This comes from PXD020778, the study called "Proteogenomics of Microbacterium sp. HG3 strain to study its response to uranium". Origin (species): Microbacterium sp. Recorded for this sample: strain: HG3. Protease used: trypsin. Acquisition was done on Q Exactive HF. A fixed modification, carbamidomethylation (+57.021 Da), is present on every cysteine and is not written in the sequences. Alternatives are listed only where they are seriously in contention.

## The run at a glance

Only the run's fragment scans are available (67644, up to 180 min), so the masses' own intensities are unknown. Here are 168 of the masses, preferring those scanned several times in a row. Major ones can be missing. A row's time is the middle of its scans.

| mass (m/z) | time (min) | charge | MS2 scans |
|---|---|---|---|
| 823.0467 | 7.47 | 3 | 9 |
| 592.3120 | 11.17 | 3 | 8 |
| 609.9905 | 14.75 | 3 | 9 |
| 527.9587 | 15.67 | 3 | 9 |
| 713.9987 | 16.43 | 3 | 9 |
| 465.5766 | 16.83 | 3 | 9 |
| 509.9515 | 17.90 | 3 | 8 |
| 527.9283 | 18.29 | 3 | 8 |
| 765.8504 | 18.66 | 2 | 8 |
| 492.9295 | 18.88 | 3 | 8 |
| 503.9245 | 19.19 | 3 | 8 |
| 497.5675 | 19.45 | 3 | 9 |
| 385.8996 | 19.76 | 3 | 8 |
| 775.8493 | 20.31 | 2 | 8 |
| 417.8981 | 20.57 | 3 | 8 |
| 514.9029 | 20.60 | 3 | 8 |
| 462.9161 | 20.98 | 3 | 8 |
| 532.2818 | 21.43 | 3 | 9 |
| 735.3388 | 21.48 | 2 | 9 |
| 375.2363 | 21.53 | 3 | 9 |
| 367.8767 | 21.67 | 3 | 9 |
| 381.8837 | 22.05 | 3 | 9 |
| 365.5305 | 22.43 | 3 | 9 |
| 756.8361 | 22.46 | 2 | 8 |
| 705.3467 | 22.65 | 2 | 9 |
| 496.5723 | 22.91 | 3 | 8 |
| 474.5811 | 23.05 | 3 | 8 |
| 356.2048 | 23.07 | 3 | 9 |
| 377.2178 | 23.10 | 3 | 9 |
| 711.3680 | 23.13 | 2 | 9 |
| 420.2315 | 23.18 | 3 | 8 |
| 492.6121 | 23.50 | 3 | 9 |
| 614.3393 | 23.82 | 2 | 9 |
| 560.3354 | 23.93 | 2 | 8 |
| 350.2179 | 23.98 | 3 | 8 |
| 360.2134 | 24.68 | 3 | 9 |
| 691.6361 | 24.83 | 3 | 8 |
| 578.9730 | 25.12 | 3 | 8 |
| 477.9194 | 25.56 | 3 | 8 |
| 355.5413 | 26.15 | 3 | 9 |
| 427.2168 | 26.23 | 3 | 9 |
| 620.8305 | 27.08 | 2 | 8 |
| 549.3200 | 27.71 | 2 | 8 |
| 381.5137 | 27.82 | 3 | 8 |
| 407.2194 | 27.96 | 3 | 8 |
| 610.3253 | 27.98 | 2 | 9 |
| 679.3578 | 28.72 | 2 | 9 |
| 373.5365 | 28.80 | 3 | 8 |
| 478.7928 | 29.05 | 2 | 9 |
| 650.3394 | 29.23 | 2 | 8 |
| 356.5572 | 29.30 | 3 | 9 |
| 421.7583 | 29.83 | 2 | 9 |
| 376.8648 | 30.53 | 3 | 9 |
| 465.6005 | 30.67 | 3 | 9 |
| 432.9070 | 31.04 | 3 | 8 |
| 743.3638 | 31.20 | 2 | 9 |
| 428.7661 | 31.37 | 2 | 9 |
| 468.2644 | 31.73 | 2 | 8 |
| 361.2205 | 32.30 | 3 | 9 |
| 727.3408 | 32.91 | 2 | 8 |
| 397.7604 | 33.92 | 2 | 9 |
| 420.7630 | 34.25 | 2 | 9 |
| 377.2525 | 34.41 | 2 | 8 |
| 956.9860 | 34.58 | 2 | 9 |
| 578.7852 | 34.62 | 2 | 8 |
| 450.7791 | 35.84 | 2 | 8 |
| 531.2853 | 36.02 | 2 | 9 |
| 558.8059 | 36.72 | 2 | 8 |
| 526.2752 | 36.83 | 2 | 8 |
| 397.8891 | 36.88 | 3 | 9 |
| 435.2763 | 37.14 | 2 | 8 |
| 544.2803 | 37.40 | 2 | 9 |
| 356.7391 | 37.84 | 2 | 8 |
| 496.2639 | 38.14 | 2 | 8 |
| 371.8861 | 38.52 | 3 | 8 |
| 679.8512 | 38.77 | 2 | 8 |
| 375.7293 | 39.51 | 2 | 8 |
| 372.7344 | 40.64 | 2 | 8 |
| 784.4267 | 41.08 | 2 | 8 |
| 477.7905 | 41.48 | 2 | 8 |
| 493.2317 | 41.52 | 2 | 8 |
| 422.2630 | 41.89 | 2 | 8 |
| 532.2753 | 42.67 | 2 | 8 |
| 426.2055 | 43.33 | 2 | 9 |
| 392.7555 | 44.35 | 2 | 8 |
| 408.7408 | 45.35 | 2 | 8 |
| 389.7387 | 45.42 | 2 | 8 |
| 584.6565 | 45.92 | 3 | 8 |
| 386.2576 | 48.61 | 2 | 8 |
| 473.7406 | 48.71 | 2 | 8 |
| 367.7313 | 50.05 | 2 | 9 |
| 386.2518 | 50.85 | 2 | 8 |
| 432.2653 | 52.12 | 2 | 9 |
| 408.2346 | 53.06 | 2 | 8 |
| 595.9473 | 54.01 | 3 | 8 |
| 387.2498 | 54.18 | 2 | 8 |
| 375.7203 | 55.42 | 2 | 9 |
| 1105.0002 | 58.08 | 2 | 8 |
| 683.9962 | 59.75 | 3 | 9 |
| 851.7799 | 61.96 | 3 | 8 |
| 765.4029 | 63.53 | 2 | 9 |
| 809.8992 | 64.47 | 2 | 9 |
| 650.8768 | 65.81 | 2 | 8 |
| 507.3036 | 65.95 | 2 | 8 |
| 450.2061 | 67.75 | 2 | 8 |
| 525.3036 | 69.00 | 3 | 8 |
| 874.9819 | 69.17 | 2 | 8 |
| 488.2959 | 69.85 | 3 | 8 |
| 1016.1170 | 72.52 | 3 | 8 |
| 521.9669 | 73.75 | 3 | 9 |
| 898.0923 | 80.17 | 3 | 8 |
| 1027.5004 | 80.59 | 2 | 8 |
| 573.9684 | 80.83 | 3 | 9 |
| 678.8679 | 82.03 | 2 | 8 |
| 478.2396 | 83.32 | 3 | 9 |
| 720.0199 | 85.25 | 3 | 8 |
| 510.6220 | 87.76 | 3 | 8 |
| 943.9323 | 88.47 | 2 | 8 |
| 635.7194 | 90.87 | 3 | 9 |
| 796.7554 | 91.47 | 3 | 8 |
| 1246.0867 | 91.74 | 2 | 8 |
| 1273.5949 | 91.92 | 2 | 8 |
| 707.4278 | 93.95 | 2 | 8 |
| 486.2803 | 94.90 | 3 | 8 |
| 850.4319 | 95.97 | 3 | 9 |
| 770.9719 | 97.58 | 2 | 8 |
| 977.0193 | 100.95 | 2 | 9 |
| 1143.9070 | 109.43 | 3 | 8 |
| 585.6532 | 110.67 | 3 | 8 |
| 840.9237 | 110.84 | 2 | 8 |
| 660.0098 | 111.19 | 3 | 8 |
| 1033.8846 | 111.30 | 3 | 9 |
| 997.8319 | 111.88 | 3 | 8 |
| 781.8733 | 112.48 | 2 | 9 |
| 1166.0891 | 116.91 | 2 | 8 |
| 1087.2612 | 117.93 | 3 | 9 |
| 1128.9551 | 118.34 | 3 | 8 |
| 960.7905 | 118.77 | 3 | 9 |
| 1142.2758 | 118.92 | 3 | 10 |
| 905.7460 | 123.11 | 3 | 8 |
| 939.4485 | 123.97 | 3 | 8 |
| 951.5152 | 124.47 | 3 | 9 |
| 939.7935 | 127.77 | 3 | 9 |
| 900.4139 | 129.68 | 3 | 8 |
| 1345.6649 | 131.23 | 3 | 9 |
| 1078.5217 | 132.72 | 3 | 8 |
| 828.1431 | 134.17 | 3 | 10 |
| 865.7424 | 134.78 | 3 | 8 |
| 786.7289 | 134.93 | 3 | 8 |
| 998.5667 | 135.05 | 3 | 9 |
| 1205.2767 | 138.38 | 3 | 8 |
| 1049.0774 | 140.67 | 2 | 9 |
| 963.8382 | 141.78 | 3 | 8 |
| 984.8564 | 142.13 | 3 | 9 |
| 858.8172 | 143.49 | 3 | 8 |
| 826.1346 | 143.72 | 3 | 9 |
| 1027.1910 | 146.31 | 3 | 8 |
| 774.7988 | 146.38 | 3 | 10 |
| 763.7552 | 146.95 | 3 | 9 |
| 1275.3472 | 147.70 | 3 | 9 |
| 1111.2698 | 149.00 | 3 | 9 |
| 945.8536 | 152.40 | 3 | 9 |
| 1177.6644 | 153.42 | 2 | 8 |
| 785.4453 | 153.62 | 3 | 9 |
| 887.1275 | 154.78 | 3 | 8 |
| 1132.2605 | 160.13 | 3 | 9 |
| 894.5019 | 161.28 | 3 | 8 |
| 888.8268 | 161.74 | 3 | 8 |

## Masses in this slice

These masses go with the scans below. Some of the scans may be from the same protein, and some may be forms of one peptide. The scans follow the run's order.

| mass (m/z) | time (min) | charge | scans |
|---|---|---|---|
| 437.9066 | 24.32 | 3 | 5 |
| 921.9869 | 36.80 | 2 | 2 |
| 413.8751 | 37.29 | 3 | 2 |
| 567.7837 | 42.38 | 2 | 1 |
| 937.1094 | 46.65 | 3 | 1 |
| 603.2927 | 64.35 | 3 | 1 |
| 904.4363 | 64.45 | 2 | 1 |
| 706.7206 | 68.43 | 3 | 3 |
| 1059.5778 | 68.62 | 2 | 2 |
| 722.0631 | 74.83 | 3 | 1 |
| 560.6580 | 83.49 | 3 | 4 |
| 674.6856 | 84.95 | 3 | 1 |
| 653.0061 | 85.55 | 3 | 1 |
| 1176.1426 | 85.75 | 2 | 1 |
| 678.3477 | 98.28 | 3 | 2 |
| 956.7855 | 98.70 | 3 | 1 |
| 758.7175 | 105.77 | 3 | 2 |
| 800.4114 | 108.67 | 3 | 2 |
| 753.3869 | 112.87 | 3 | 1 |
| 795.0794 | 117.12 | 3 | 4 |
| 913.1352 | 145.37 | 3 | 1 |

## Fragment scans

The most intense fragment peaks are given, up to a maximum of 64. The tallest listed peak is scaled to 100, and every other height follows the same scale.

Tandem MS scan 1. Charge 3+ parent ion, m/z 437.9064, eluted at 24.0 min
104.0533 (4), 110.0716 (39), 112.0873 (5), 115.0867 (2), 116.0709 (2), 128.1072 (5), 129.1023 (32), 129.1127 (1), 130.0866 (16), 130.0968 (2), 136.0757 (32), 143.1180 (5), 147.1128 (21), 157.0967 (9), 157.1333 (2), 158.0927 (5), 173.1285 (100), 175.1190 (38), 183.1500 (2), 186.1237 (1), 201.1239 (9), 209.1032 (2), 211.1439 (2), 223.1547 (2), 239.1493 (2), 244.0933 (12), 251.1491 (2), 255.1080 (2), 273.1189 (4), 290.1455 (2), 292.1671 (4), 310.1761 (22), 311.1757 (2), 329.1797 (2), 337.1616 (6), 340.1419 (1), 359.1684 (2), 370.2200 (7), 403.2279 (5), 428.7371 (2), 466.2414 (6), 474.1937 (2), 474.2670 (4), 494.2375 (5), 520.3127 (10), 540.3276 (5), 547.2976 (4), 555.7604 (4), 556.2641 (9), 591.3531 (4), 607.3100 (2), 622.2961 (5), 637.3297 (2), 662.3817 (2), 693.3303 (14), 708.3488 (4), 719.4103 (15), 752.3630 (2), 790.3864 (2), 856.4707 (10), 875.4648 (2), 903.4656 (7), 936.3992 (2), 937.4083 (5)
Assignments: 147.1128 [y(1) +K], 310.1761 [y(2) +Y], 520.3127 [y(4) +PI], 591.3531 [y(5) +A], 662.3817 [y(6) +A], 719.4103 [y(7) +G], 856.4707 [y(8) +H], 428.7371 [y(8)^2], 157.0967 [b(2) +VG], 130.0866 [y(1)-17], 292.1671 [y(2)-18], 129.1023 [a(2)], 244.0933 [GDA internal], 337.1616 [HGAA internal], 110.0716 [H immonium], 136.0757 [Y immonium]
Best match: VGDAIHGAAPIYK
Posterior probability: 99%
Could also be: nothing close

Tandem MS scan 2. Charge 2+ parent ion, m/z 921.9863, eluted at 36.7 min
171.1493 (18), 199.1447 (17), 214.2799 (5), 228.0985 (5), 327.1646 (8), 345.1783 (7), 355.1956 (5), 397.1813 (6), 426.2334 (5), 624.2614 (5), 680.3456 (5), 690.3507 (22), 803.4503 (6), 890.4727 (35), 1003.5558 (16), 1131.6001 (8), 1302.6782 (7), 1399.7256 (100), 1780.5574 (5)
Assignments: 690.3507 [y(7)], 803.4503 [y(8) +L], 890.4727 [y(9) +S], 1003.5558 [y(10) +I], 1131.6001 [y(11) +Q], 1302.6782 [y(13) +GN], 1399.7256 [y(14) +P], 199.1447 [b(2) +VV], 355.1956 [b(4)-18], 426.2334 [b(5)-18], 171.1493 [a(2)], 345.1783 [VSSA internal], 397.1813 [PGNQ internal]
Best match: VVSSAPGNQISLGTTGQAR
Posterior probability: 90%
Could also be: nothing close

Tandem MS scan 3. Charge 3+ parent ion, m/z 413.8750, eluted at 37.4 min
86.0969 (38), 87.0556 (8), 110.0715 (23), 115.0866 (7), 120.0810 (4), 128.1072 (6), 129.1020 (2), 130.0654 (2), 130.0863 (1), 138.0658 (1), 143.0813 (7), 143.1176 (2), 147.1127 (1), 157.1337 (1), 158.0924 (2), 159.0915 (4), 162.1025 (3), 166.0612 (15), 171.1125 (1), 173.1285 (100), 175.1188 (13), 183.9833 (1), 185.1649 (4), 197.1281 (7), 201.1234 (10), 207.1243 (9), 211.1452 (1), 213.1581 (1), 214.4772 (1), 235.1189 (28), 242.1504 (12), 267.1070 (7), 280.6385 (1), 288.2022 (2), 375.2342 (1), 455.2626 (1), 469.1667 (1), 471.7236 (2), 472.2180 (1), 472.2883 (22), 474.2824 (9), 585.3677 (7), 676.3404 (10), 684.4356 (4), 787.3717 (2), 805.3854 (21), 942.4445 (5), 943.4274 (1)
Assignments: 175.1188 [y(1) +R], 288.2022 [y(2) +I], 474.2824 [y(3) +W], 676.3404 [y(5) +SD], 805.3854 [y(6) +E], 942.4445 [y(7) +H], 471.7236 [y(7)^2], 201.1234 [b(2) +SL], 158.0924 [y(1)-17], 787.3717 [y(6)-18], 173.1285 [a(2)], 207.1243 [PH-28 internal], 211.1452 [LP internal], 235.1189 [PH internal], 267.1070 [HE internal], 469.1667 [HESD internal], 86.0969 [L/I immonium], 110.0715 [H immonium], 159.0915 [W immonium]
Best match: SLPHESDWIR
Posterior probability: 99%
Could also be: nothing close
Source protein: Folate-binding protein (NMQ05_13730, A0ACD4B3J0, Microbacterium maritypicum)

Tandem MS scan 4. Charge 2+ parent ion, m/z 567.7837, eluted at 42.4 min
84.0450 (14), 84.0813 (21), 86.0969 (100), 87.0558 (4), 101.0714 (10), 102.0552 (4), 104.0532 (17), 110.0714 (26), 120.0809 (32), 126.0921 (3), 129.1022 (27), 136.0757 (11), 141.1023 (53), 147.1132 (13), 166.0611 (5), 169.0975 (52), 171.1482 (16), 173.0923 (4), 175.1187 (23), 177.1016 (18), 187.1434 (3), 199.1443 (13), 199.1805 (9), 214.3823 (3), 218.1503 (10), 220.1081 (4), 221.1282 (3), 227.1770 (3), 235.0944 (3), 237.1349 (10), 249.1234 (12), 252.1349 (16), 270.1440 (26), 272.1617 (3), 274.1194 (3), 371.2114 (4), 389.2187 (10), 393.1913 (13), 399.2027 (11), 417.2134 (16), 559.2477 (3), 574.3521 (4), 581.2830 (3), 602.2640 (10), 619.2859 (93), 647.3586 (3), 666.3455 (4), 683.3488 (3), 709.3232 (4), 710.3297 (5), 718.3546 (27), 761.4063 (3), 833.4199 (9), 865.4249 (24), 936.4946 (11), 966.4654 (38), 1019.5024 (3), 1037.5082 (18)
Assignments: 175.1187 [y(1) +R], 393.1913 [y(3) +SM], 619.2859 [y(5) +PE], 718.3546 [y(6) +V], 865.4249 [y(7) +F], 966.4654 [y(8) +T], 1037.5082 [y(9) +A], 169.0975 [b(2) +PA], 270.1440 [b(3) +T], 417.2134 [b(4) +F], 602.2640 [y(5)-17], 1019.5024 [y(9)-18], 252.1349 [b(3)-18], 399.2027 [b(4)-18], 141.1023 [a(2)], 389.2187 [a(4)], 173.0923 [AT internal], 221.1282 [TF-28 internal], 249.1234 [TF internal], 84.0450 [E-18 immonium], 102.0552 [E immonium], 104.0532 [M immonium], 120.0809 [F immonium]
Best match: PATFVPESMR
Posterior probability: 99%
Could also be: nothing close
Source protein: Hemolysin family protein (NMQ05_07890, A0ACD4BAI9, Microbacterium maritypicum)

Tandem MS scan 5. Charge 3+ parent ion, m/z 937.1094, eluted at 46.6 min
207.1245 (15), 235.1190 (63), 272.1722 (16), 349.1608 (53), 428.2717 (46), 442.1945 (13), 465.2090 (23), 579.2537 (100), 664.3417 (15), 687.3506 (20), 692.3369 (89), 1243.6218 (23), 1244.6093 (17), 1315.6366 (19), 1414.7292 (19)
Assignments: 272.1722 [y(2) +PR], 428.2717 [y(3) +R], 687.3506 [y(6) +SGD], 465.2090 [b(4)], 579.2537 [b(5) +N], 692.3369 [b(6) +I], 664.3417 [a(6)], 207.1245 [PH-28 internal], 235.1190 [PH internal], 349.1608 [PHN internal]
Best match: (+42.01)-STPHNIPSFPAQTENSSVADSGDRPR
Posterior probability: 60%
Could also be: nothing close

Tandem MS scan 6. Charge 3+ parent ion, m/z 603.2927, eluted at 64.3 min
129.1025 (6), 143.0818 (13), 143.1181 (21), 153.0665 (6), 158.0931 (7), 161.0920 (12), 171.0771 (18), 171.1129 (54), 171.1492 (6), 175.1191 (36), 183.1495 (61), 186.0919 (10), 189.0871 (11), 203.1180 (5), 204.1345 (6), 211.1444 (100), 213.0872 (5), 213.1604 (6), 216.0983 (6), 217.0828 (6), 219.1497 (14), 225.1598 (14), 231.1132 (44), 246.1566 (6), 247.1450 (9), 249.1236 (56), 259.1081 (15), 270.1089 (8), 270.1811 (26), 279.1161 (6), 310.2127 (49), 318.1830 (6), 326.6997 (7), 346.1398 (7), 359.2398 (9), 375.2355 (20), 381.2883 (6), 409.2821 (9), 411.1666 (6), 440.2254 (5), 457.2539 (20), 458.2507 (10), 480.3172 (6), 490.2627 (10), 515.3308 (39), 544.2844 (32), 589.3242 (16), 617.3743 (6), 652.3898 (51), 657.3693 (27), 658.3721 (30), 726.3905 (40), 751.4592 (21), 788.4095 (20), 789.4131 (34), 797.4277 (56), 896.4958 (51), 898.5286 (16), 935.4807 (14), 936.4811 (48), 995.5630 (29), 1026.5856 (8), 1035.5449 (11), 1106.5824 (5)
Assignments: 175.1191 [y(1) +R], 246.1566 [y(2) +A], 359.2398 [y(3) +L], 515.3308 [y(5) +GV], 652.3898 [y(6) +H], 326.6997 [y(6)^2], 751.4592 [y(7) +V], 898.5286 [y(8) +F], 1026.5856 [y(10) +GA], 158.0931 [y(1)-17], 318.1830 [y(6)-17^2], 259.1081 [b(2)-18], 346.1398 [b(3)-18], 249.1236 [a(2)], 216.0983 [SGA internal]
Best match: EFSTDDSGAFVHGVLAR
Posterior probability: 99%
Could also be: nothing close
Source protein: Transcription antitermination protein NusB (nusB, A0AAJ6ARH0, Microbacterium maritypicum)
Probable co-eluting peptide: VAVFMLSPQGR/2 at m/z 602.83, with 171.1129 [b(2)], 270.1811 [b(3)], 457.2539 [y(4)], 544.2844 [y(5)], 657.3693 [y(6)], 788.4095 [y(7)], 935.4807 [y(8)]

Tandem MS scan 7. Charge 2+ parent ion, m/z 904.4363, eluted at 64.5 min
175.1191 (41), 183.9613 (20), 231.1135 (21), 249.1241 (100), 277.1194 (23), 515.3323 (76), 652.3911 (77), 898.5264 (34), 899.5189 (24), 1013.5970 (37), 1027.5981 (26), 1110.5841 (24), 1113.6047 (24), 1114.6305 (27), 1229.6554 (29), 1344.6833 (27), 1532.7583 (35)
The same neutral mass as scan 6, in a different charge state and at about the same time. The peaks in common include scan 6's y(1), y(5), y(6) and y(8).
Assignments: 175.1191 [y(1) +R], 515.3323 [y(5)], 652.3911 [y(6) +H], 898.5264 [y(8) +FV], 277.1194 [b(2) +EF], 249.1241 [a(2)]
Best match: EFSTDDSGAFVHGVLAR
Posterior probability: 90%
Could also be: nothing close
Source protein: Transcription antitermination protein NusB (nusB, A0AAJ6ARH0, Microbacterium maritypicum)

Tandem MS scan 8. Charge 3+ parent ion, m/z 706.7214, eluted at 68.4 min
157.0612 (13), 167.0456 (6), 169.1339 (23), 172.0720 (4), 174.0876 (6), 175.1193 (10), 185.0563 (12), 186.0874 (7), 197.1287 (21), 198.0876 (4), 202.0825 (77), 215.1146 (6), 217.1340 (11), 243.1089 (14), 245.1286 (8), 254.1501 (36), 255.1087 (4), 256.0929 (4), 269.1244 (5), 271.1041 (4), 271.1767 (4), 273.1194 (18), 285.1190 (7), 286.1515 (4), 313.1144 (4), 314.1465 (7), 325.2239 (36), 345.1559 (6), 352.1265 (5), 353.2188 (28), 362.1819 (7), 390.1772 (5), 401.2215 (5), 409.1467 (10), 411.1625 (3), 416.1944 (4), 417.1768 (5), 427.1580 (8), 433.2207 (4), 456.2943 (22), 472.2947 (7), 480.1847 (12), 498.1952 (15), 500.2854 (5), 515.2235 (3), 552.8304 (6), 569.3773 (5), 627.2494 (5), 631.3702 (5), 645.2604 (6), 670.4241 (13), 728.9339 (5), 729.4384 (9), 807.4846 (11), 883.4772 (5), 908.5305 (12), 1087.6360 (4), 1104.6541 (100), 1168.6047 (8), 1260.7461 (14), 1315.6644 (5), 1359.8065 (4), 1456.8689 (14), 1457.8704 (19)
Assignments: 175.1193 [y(1) +R], 456.2943 [y(4) +PAL], 569.3773 [y(5) +I], 670.4241 [y(6) +T], 807.4846 [y(7) +H], 908.5305 [y(8) +T], 1104.6541 [y(10) +PV], 552.8304 [y(10)^2], 1260.7461 [y(12) +GV], 1359.8065 [y(13) +V], 1456.8689 [y(14) +P], 728.9339 [y(14)^2], 202.0825 [b(2) +SN], 273.1194 [b(3) +A], 515.2235 [b(7)], 271.1767 [y(2)-17], 1087.6360 [y(10)-17], 185.0563 [b(2)-17], 255.1087 [b(3)-18], 256.0929 [b(3)-17], 313.1144 [b(4)-17], 427.1580 [b(6)-17], 498.1952 [b(7)-17], 645.2604 [b(8)-17], 174.0876 [a(2)], 245.1286 [a(3)], 169.1339 [PV-28 internal], 172.0720 [GGG internal], 186.0874 [NA internal], 197.1287 [PV internal], 243.1089 [NAG internal], 254.1501 [PVG internal], 353.2188 [PVGV internal], 401.2215 [FPVG internal], 729.4384 [y(14)^2 iso1], 1457.8704 [y(14) iso1]
Best match: SNAGGGAFPVGVPVTHTIPALR
Posterior probability: 99%
Could also be: nothing close

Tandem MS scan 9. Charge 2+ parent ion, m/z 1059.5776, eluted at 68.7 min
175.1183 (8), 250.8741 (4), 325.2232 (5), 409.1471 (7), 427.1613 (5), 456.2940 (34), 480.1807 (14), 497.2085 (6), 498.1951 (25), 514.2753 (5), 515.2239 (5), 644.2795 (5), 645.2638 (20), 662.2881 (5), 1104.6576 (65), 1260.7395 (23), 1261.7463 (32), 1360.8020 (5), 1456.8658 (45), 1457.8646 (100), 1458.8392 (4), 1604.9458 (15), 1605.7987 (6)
Same neutral mass as scan 8, at another charge and at about the same time. Recurring here: scan 8's b(7), y(1), y(4), y(10), y(12) and y(14).
Assignments: 175.1183 [y(1) +R], 456.2940 [y(4) +PAL], 1104.6576 [y(10)], 1260.7395 [y(12) +GV], 1456.8658 [y(14) +PV], 515.2239 [b(7)], 662.2881 [b(8) +F], 427.1613 [b(6)-17], 497.2085 [b(7)-18], 498.1951 [b(7)-17], 644.2795 [b(8)-18], 645.2638 [b(8)-17], 1261.7463 [y(12) iso1]
Best match: SNAGGGAFPVGVPVTHTIPALR
Posterior probability: 90%
Could also be: nothing close

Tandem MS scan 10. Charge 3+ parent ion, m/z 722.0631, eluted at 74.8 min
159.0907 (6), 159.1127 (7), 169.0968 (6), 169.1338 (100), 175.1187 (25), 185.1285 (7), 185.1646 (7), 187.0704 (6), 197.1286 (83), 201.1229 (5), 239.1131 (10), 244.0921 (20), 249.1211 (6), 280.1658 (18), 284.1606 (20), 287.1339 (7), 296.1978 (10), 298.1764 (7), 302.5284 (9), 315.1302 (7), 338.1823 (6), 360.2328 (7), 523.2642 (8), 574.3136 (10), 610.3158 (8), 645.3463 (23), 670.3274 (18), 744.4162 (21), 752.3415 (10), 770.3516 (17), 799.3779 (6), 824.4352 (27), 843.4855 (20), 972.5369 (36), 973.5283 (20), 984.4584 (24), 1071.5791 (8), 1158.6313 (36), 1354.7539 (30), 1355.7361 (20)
Assignments: 175.1187 [y(1) +R], 338.1823 [y(2) +Y], 574.3136 [y(4) +HV], 645.3463 [y(5) +A], 744.4162 [y(6) +V], 843.4855 [y(7) +V], 972.5369 [y(8) +E], 1071.5791 [y(9) +V], 1158.6313 [y(10) +S], 1354.7539 [y(12) +PV], 201.1229 [b(2) +LS], 298.1764 [b(3) +P], 973.5283 [y(19)-18^2], 280.1658 [b(3)-18], 244.0921 [GAD internal], 284.1606 [SPV internal], 296.1978 [PVV internal], 315.1302 [GADA internal]
Best match: LSPVVGADAPVSVEVVAHVYR
Posterior probability: 99%
Could also be: nothing close
Probable co-eluting peptide: THLMDATPVTLGQEFGGYAR/3 at m/z 722.02, with 239.1131 [b(2)], 523.2642 [y(5)], 670.3274 [y(6)], 770.3516 [b(7)], 799.3779 [y(7)], 984.4584 [y(9)]

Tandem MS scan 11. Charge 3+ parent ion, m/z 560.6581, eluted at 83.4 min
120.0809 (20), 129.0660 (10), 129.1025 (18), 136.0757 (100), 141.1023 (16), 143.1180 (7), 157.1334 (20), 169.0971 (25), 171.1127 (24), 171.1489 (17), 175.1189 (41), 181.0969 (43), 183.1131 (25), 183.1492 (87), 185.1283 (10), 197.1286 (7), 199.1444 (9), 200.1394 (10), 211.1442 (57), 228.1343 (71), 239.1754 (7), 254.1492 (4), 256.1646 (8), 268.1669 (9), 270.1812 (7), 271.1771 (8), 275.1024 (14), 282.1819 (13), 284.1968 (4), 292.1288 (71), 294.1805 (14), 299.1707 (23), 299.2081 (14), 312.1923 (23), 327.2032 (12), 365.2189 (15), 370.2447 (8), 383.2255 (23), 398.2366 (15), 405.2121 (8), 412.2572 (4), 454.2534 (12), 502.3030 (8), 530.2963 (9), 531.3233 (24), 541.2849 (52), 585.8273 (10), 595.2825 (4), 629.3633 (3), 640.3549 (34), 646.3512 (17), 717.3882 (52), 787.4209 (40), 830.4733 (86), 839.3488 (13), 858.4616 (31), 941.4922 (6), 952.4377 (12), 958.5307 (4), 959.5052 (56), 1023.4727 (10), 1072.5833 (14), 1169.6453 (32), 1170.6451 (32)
Assignments: 175.1189 [y(1) +R], 454.2534 [y(4) +AAH], 541.2849 [y(5) +S], 640.3549 [y(6) +V], 787.4209 [y(7) +F], 858.4616 [y(8) +A], 959.5052 [y(9) +T], 1072.5833 [y(10) +L], 1169.6453 [y(11) +P], 129.0660 [b(2) +AG], 228.1343 [b(3) +V], 327.2032 [b(4) +V], 398.2366 [b(5) +A], 941.4922 [y(9)-18], 200.1394 [a(3)], 299.2081 [a(4)], 370.2447 [a(5)], 256.1646 [GVV internal], 270.1812 [VVA internal], 282.1819 [AIP internal], 284.1968 [VAI internal], 294.1805 [PLT-18 internal], 312.1923 [PLT internal], 405.2121 [AFVS internal], 530.2963 [PLTAF internal], 629.3633 [PLTAFV internal], 120.0809 [F immonium], 1170.6451 [y(11) iso1]
Best match: AGVVAIPLTAFVSAAHR
Posterior probability: 99%
Could also be: nothing close

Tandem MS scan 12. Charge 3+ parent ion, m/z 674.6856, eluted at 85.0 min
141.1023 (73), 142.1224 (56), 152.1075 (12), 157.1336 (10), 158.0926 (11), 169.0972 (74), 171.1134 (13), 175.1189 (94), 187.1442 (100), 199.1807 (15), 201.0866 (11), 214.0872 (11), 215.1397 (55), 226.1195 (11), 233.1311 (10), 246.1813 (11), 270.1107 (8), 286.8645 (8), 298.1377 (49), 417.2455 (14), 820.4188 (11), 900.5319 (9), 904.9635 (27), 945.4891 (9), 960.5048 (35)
Assignments: -
Best match: no reliable match

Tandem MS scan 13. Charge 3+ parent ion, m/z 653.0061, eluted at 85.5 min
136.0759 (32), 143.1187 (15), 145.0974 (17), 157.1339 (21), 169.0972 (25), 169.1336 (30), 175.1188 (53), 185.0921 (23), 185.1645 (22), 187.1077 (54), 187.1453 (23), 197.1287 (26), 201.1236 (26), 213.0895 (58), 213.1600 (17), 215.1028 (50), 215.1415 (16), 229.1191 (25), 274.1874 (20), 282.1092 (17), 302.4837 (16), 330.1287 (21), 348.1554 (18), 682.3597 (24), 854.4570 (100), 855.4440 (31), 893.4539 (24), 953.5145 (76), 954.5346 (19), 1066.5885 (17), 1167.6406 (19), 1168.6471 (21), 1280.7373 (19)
Assignments: 175.1188 [y(1) +R], 274.1874 [y(2) +V], 682.3597 [y(6)], 854.4570 [y(8) +TA], 953.5145 [y(9) +V], 1066.5885 [y(10) +L], 1167.6406 [y(11) +T], 1280.7373 [y(12) +L], 215.1028 [b(2) +VD], 330.1287 [b(3) +D], 187.1077 [a(2)], 185.0921 [PS internal], 185.1645 [LV-28 internal], 201.1236 [VT internal], 213.1600 [LV internal], 229.1191 [EV internal], 348.1554 [PSY internal], 136.0759 [Y immonium], 1168.6471 [y(11) iso1]
Best match: VDDPSYLTLVTAAAHEVR
Posterior probability: 99%
Could also be: nothing close

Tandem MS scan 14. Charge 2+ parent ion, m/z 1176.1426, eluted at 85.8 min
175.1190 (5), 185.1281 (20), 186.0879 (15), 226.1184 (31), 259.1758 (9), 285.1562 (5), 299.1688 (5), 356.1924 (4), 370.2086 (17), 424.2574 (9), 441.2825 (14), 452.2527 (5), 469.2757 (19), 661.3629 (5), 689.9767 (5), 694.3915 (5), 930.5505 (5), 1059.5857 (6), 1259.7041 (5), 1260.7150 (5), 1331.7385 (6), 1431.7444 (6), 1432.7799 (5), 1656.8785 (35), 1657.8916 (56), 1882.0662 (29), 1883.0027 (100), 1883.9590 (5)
Assignments: 175.1190 [y(1) +R], 661.3629 [y(7)], 930.5505 [y(10) +GLV], 1059.5857 [y(11) +E], 1259.7041 [y(13) +TV], 1656.8785 [y(18)], 185.1281 [b(2) +AL], 370.2086 [b(4) +GQ], 469.2757 [b(5) +V], 694.3915 [b(7) +PQ], 452.2527 [b(5)-17], 441.2825 [a(5)], 186.0879 [GGA internal], 226.1184 [PGA internal], 285.1562 [GQV internal], 299.1688 [LGQ internal], 1260.7150 [y(13) iso1], 1657.8916 [y(18) iso1]
Best match: ALGQVPQPGATATVEGLVLTGGASR with an M+1 precursor
Posterior probability: 85%
Could also be: nothing close
Source protein: Hemolysin family protein (NMQ05_07890, A0ACD4BAI9, Microbacterium maritypicum)

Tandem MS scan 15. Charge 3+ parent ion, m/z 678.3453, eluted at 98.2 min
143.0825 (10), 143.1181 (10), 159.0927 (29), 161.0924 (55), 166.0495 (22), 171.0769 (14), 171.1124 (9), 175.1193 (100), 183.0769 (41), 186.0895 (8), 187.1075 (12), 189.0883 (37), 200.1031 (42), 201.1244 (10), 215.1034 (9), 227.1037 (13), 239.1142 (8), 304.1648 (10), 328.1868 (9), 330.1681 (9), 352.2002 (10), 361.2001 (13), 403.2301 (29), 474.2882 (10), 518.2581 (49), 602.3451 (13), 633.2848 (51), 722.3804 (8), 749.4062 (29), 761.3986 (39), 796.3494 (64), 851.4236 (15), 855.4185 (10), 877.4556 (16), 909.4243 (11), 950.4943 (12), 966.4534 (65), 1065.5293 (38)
Assignments: 175.1193 [y(1) +R], 304.1648 [y(2) +E], 403.2301 [y(3) +V], 518.2581 [y(4) +D], 633.2848 [y(5) +D], 796.3494 [y(6) +Y], 909.4243 [y(7) +L], 966.4534 [y(8) +G], 1065.5293 [y(9) +V], 189.0883 [b(2) +TS], 855.4185 [b(8)], 171.0769 [b(2)-18], 950.4943 [b(9)-18], 161.0924 [a(2)], 143.1181 [GL-28 internal], 171.1124 [GL internal], 187.1075 [DV-28 internal], 201.1244 [SL internal], 215.1034 [DV internal], 239.1142 [HT internal], 330.1681 [ESL internal], 352.2002 [HTL internal]
Best match: TSESLVHTLVGLYDDVER
Posterior probability: 99%
Could also be: nothing close
Source protein: GntR family transcriptional regulator (NMQ05_16110, A0ACD4B4S7, Microbacterium maritypicum)

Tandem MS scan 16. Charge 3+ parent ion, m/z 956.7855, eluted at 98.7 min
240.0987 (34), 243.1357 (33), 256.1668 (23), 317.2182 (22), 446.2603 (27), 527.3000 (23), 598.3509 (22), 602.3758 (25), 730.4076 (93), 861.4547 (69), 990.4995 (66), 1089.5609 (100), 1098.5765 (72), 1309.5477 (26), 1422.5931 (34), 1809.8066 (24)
Assignments: 317.2182 [y(3) +GIK], 446.2603 [y(4) +E], 730.4076 [y(7) +GQV], 861.4547 [y(8) +M], 990.4995 [y(9) +E], 1089.5609 [y(10) +V], 1309.5477 [b(12)], 1422.5931 [b(13) +L], 243.1357 [LE internal]
Best match: M(+15.99)TTTSHFDSVDALEQVVEMGQVEGIK with an M+1 precursor
Posterior probability: 85%
Could also be: M(+15.99)TTTSHFDSVDALEQ(+0.98)VVEMGQVEGIK 5%
A deamidated peptide is hard to tell from a heavier isotope of the unmodified one.

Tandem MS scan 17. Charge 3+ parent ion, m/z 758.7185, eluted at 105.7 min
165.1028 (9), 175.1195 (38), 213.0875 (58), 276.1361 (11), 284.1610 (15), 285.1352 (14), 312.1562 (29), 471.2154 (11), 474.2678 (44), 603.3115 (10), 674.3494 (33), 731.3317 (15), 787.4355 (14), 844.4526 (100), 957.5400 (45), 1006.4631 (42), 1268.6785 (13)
Assignments: 175.1195 [y(1) +R], 474.2678 [y(4) +GIE], 603.3115 [y(5) +E], 674.3494 [y(6) +A], 787.4355 [y(7) +L], 844.4526 [y(8) +G], 957.5400 [y(9) +I], 1268.6785 [y(12) +PDV], 285.1352 [b(2) +FH], 471.2154 [b(3) +W], 731.3317 [b(5) +IM(+15.99)], 1006.4631 [b(7) +FQ], 213.0875 [PD internal], 276.1361 [FQ internal], 312.1562 [PDV internal]
Best match: FHWIM(+15.99)FQPDVIGLAEGIER
Posterior probability: 99%
Could also be: nothing close

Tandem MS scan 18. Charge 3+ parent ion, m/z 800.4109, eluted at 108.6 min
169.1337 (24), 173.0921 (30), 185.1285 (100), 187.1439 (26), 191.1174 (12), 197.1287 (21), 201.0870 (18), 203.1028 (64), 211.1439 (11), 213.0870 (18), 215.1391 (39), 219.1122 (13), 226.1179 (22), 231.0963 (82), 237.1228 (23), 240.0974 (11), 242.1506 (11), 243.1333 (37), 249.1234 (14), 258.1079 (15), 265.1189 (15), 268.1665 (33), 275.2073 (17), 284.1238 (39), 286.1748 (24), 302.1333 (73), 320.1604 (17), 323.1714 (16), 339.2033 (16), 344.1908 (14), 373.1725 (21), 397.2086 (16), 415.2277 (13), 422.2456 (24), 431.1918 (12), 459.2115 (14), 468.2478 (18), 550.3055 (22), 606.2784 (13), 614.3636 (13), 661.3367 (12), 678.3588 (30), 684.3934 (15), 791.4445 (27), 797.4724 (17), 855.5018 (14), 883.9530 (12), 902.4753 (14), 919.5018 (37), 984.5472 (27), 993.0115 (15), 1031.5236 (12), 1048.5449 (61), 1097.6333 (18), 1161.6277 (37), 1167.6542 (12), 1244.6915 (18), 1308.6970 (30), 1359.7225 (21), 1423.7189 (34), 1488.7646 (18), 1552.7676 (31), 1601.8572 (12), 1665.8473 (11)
Assignments: 275.2073 [y(2) +KK], 422.2456 [y(3) +M(+15.99)], 550.3055 [y(4) +Q], 678.3588 [y(5) +Q], 791.4445 [y(6) +L], 919.5018 [y(7) +Q], 1048.5449 [y(8) +E], 1161.6277 [y(9) +L], 1308.6970 [y(10) +F], 1423.7189 [y(11) +D], 1552.7676 [y(12) +E], 1665.8473 [y(13) +L], 883.9530 [y(14)^2 +T], 993.0115 [y(16)^2 +AF], 185.1285 [b(2) +LA], 286.1748 [b(3) +T], 614.3636 [y(5)-64], 661.3367 [y(5)-17], 855.5018 [y(7)-64], 902.4753 [y(7)-17], 984.5472 [y(8)-64], 1031.5236 [y(8)-17], 1097.6333 [y(9)-64], 1244.6915 [y(10)-64], 1359.7225 [y(11)-64], 1488.7646 [y(12)-64], 1601.8572 [y(13)-64], 268.1665 [b(3)-18], 397.2086 [b(4)-18], 468.2478 [b(5)-18], 284.1238 [ATE-18 internal], 302.1333 [ATE internal], 320.1604 [AFT internal], 373.1725 [ATEA internal], 459.2115 [TLED internal]
Best match: LATEAFTLEDFLEQLQQM(+15.99)KK
Posterior probability: 99%
Could also be: nothing close

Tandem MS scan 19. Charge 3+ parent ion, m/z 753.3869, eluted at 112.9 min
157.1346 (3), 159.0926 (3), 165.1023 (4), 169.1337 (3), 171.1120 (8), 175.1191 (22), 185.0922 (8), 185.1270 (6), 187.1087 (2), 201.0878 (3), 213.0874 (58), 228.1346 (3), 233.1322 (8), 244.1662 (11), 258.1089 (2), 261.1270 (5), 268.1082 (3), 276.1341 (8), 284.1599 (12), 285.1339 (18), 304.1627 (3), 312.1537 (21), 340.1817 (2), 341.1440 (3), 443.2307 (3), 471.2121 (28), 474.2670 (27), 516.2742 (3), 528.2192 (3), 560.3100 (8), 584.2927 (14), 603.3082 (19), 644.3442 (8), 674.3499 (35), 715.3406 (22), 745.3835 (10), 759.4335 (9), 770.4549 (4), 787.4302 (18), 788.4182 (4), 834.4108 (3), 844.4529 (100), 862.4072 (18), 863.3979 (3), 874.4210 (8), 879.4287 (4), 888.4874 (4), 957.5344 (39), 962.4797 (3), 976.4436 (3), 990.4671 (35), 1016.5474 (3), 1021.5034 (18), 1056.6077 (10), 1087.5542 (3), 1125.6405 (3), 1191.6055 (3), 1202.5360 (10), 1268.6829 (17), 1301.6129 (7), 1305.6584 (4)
Relative to scan 17, this peptide measures about 15.99 Da lighter. The peaks in common include that scan's y(1), y(4), y(5), y(6), y(7), y(8), y(9) and y(12). Moved by the same mass: that scan's b(5) to 715.3406, b(7) to 990.4671.
Assignments: 175.1191 [y(1) +R], 304.1627 [y(2) +E], 474.2670 [y(4) +GI], 603.3082 [y(5) +E], 674.3499 [y(6) +A], 787.4302 [y(7) +L], 844.4529 [y(8) +G], 957.5344 [y(9) +I], 1056.6077 [y(10) +V], 1268.6829 [y(12) +PD], 285.1339 [b(2) +FH], 471.2121 [b(3) +W], 584.2927 [b(4) +I], 715.3406 [b(5) +M], 862.4072 [b(6) +F], 990.4671 [b(7) +Q], 1202.5360 [b(9) +PD], 1301.6129 [b(10) +V], 834.4108 [a(6)], 157.1346 [LA-28 internal], 171.1120 [IG internal], 185.0922 [PD-28 internal], 185.1270 [LA internal], 201.0878 [AE internal], 213.0874 [PD internal], 258.1089 [AEG internal], 276.1341 [FQ internal], 312.1537 [PDV internal], 341.1440 [QPD internal], 159.0926 [W immonium]
Best match: FHWIMFQPDVIGLAEGIER
Posterior probability: 99%
Could also be: nothing close
Probable co-eluting peptide: M(+15.99)LSIVPLLAGGGLFETGAGGSAPK/3 at m/z 753.74, with 244.1662 [y(2)], 261.1270 [b(2)], 516.2742 [y(6)], 560.3100 [b(5)], 745.3835 [y(9)], 874.4210 [y(10)], 1125.6405 [b(12)], 1191.6055 [y(13)]

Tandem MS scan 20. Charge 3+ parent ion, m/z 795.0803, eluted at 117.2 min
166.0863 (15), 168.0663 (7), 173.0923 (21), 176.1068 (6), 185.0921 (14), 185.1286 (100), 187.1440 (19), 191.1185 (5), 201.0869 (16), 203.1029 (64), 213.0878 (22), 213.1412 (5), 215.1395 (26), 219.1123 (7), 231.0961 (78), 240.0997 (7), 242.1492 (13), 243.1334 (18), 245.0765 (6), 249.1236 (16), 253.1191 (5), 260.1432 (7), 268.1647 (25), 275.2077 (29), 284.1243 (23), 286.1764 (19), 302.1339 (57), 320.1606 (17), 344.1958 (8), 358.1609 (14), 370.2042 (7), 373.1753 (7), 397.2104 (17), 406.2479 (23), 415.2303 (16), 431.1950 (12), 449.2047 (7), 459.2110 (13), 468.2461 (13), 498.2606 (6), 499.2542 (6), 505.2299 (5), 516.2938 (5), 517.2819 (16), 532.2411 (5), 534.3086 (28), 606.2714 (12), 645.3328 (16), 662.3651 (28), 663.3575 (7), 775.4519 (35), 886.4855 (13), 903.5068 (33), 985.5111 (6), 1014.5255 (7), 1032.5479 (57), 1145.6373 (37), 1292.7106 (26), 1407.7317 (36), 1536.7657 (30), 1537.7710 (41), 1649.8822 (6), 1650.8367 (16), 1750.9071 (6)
Compared with scan 18, this peptide measures about 15.99 Da lighter. Recurring here: scan 18's b(2), b(3) and y(2). Shifted by that mass: that scan's y(3) to 406.2479, y(4) to 534.3086, y(5) to 662.3651, y(6) to 775.4519, y(7) to 903.5068.
Assignments: 275.2077 [y(2) +KK], 406.2479 [y(3) +M], 534.3086 [y(4) +Q], 662.3651 [y(5) +Q], 775.4519 [y(6) +L], 903.5068 [y(7) +Q], 1032.5479 [y(8) +E], 1145.6373 [y(9) +L], 1292.7106 [y(10) +F], 1407.7317 [y(11) +D], 1536.7657 [y(12) +E], 1750.9071 [y(14) +TL], 185.1286 [b(2) +LA], 286.1764 [b(3) +T], 516.2938 [y(4)-18], 517.2819 [y(4)-17], 645.3328 [y(5)-17], 886.4855 [y(7)-17], 268.1647 [b(3)-18], 397.2104 [b(4)-18], 468.2461 [b(5)-18], 173.0923 [AT internal], 187.1440 [TL-28 internal], 191.1185 [AF-28 internal], 201.0869 [EA internal], 203.1029 [TE-28 internal], 213.0878 [TE-18 internal], 215.1395 [TL internal], 219.1123 [AF internal], 231.0961 [TE internal], 242.1492 [QL internal], 243.1334 [LE internal], 245.0765 [ED internal], 249.1236 [FT internal], 260.1432 [MK internal], 284.1243 [ATE-18 internal], 302.1339 [ATE internal], 320.1606 [AFT internal], 358.1609 [LED internal], 449.2047 [TEAF internal], 459.2110 [TLED internal], 499.2542 [EQLQ internal], 505.2299 [LEDF internal], 1537.7710 [y(12) iso1]
Best match: LATEAFTLEDFLEQLQQMKK
Posterior probability: 99%
Could also be: nothing close

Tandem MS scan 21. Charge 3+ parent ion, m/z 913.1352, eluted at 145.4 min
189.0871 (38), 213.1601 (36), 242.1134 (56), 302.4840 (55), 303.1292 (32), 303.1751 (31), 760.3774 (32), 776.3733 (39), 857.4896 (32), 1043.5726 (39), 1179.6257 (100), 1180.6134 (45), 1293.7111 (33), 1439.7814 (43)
Assignments: 303.1751 [y(3) +AGR], 857.4896 [y(8)], 1179.6257 [y(11) +HNA], 1439.7814 [y(13) +FL], 189.0871 [b(2) +TS], 242.1134 [b(3)-18], 213.1601 [LV internal], 303.1292 [SASG internal]
Best match: TSASGSLVDFGLYFLHNAQALIEAGR
Posterior probability: 60%
Could also be: nothing close

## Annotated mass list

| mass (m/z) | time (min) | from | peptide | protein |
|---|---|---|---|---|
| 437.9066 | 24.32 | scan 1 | VGDAIHGAAPIYK | - |
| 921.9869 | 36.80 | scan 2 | VVSSAPGNQISLGTTGQAR | - |
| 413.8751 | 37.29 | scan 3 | SLPHESDWIR | Folate-binding protein (A0ACD4B3J0) |
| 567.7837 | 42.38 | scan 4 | PATFVPESMR | Hemolysin family protein (A0ACD4BAI9) |
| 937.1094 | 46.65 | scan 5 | (+42.01)-STPHNIPSFPAQTENSSVADSGDRPR (uncertain) | - |
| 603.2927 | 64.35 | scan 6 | EFSTDDSGAFVHGVLAR | nusB |
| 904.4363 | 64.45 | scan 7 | EFSTDDSGAFVHGVLAR | nusB |
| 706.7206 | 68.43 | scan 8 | SNAGGGAFPVGVPVTHTIPALR | - |
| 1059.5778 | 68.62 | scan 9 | SNAGGGAFPVGVPVTHTIPALR | - |
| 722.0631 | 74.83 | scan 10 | LSPVVGADAPVSVEVVAHVYR | - |
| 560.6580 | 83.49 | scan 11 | AGVVAIPLTAFVSAAHR | - |
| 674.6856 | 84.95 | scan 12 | not assigned | - |
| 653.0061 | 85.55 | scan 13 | VDDPSYLTLVTAAAHEVR | - |
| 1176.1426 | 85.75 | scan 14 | ALGQVPQPGATATVEGLVLTGGASR with an M+1 precursor | Hemolysin family protein (A0ACD4BAI9) |
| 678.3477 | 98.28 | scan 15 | TSESLVHTLVGLYDDVER | GntR family transcriptional regulator (A0ACD4B4S7) |
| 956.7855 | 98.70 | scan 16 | M(+15.99)TTTSHFDSVDALEQVVEMGQVEGIK with an M+1 precursor | - |
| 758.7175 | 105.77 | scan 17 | FHWIM(+15.99)FQPDVIGLAEGIER | - |
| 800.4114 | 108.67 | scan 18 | LATEAFTLEDFLEQLQQM(+15.99)KK | - |
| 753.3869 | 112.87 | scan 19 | FHWIMFQPDVIGLAEGIER | - |
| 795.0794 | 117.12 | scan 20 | LATEAFTLEDFLEQLQQMKK | - |
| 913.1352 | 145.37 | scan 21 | TSASGSLVDFGLYFLHNAQALIEAGR (uncertain) | - |

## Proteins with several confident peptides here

- Scans 4 and 14: 2 peptides of Hemolysin family protein (NMQ05_07890, A0ACD4BAI9, Microbacterium maritypicum). These scans cover residues 273-282 and 377-401 of its 431 residues.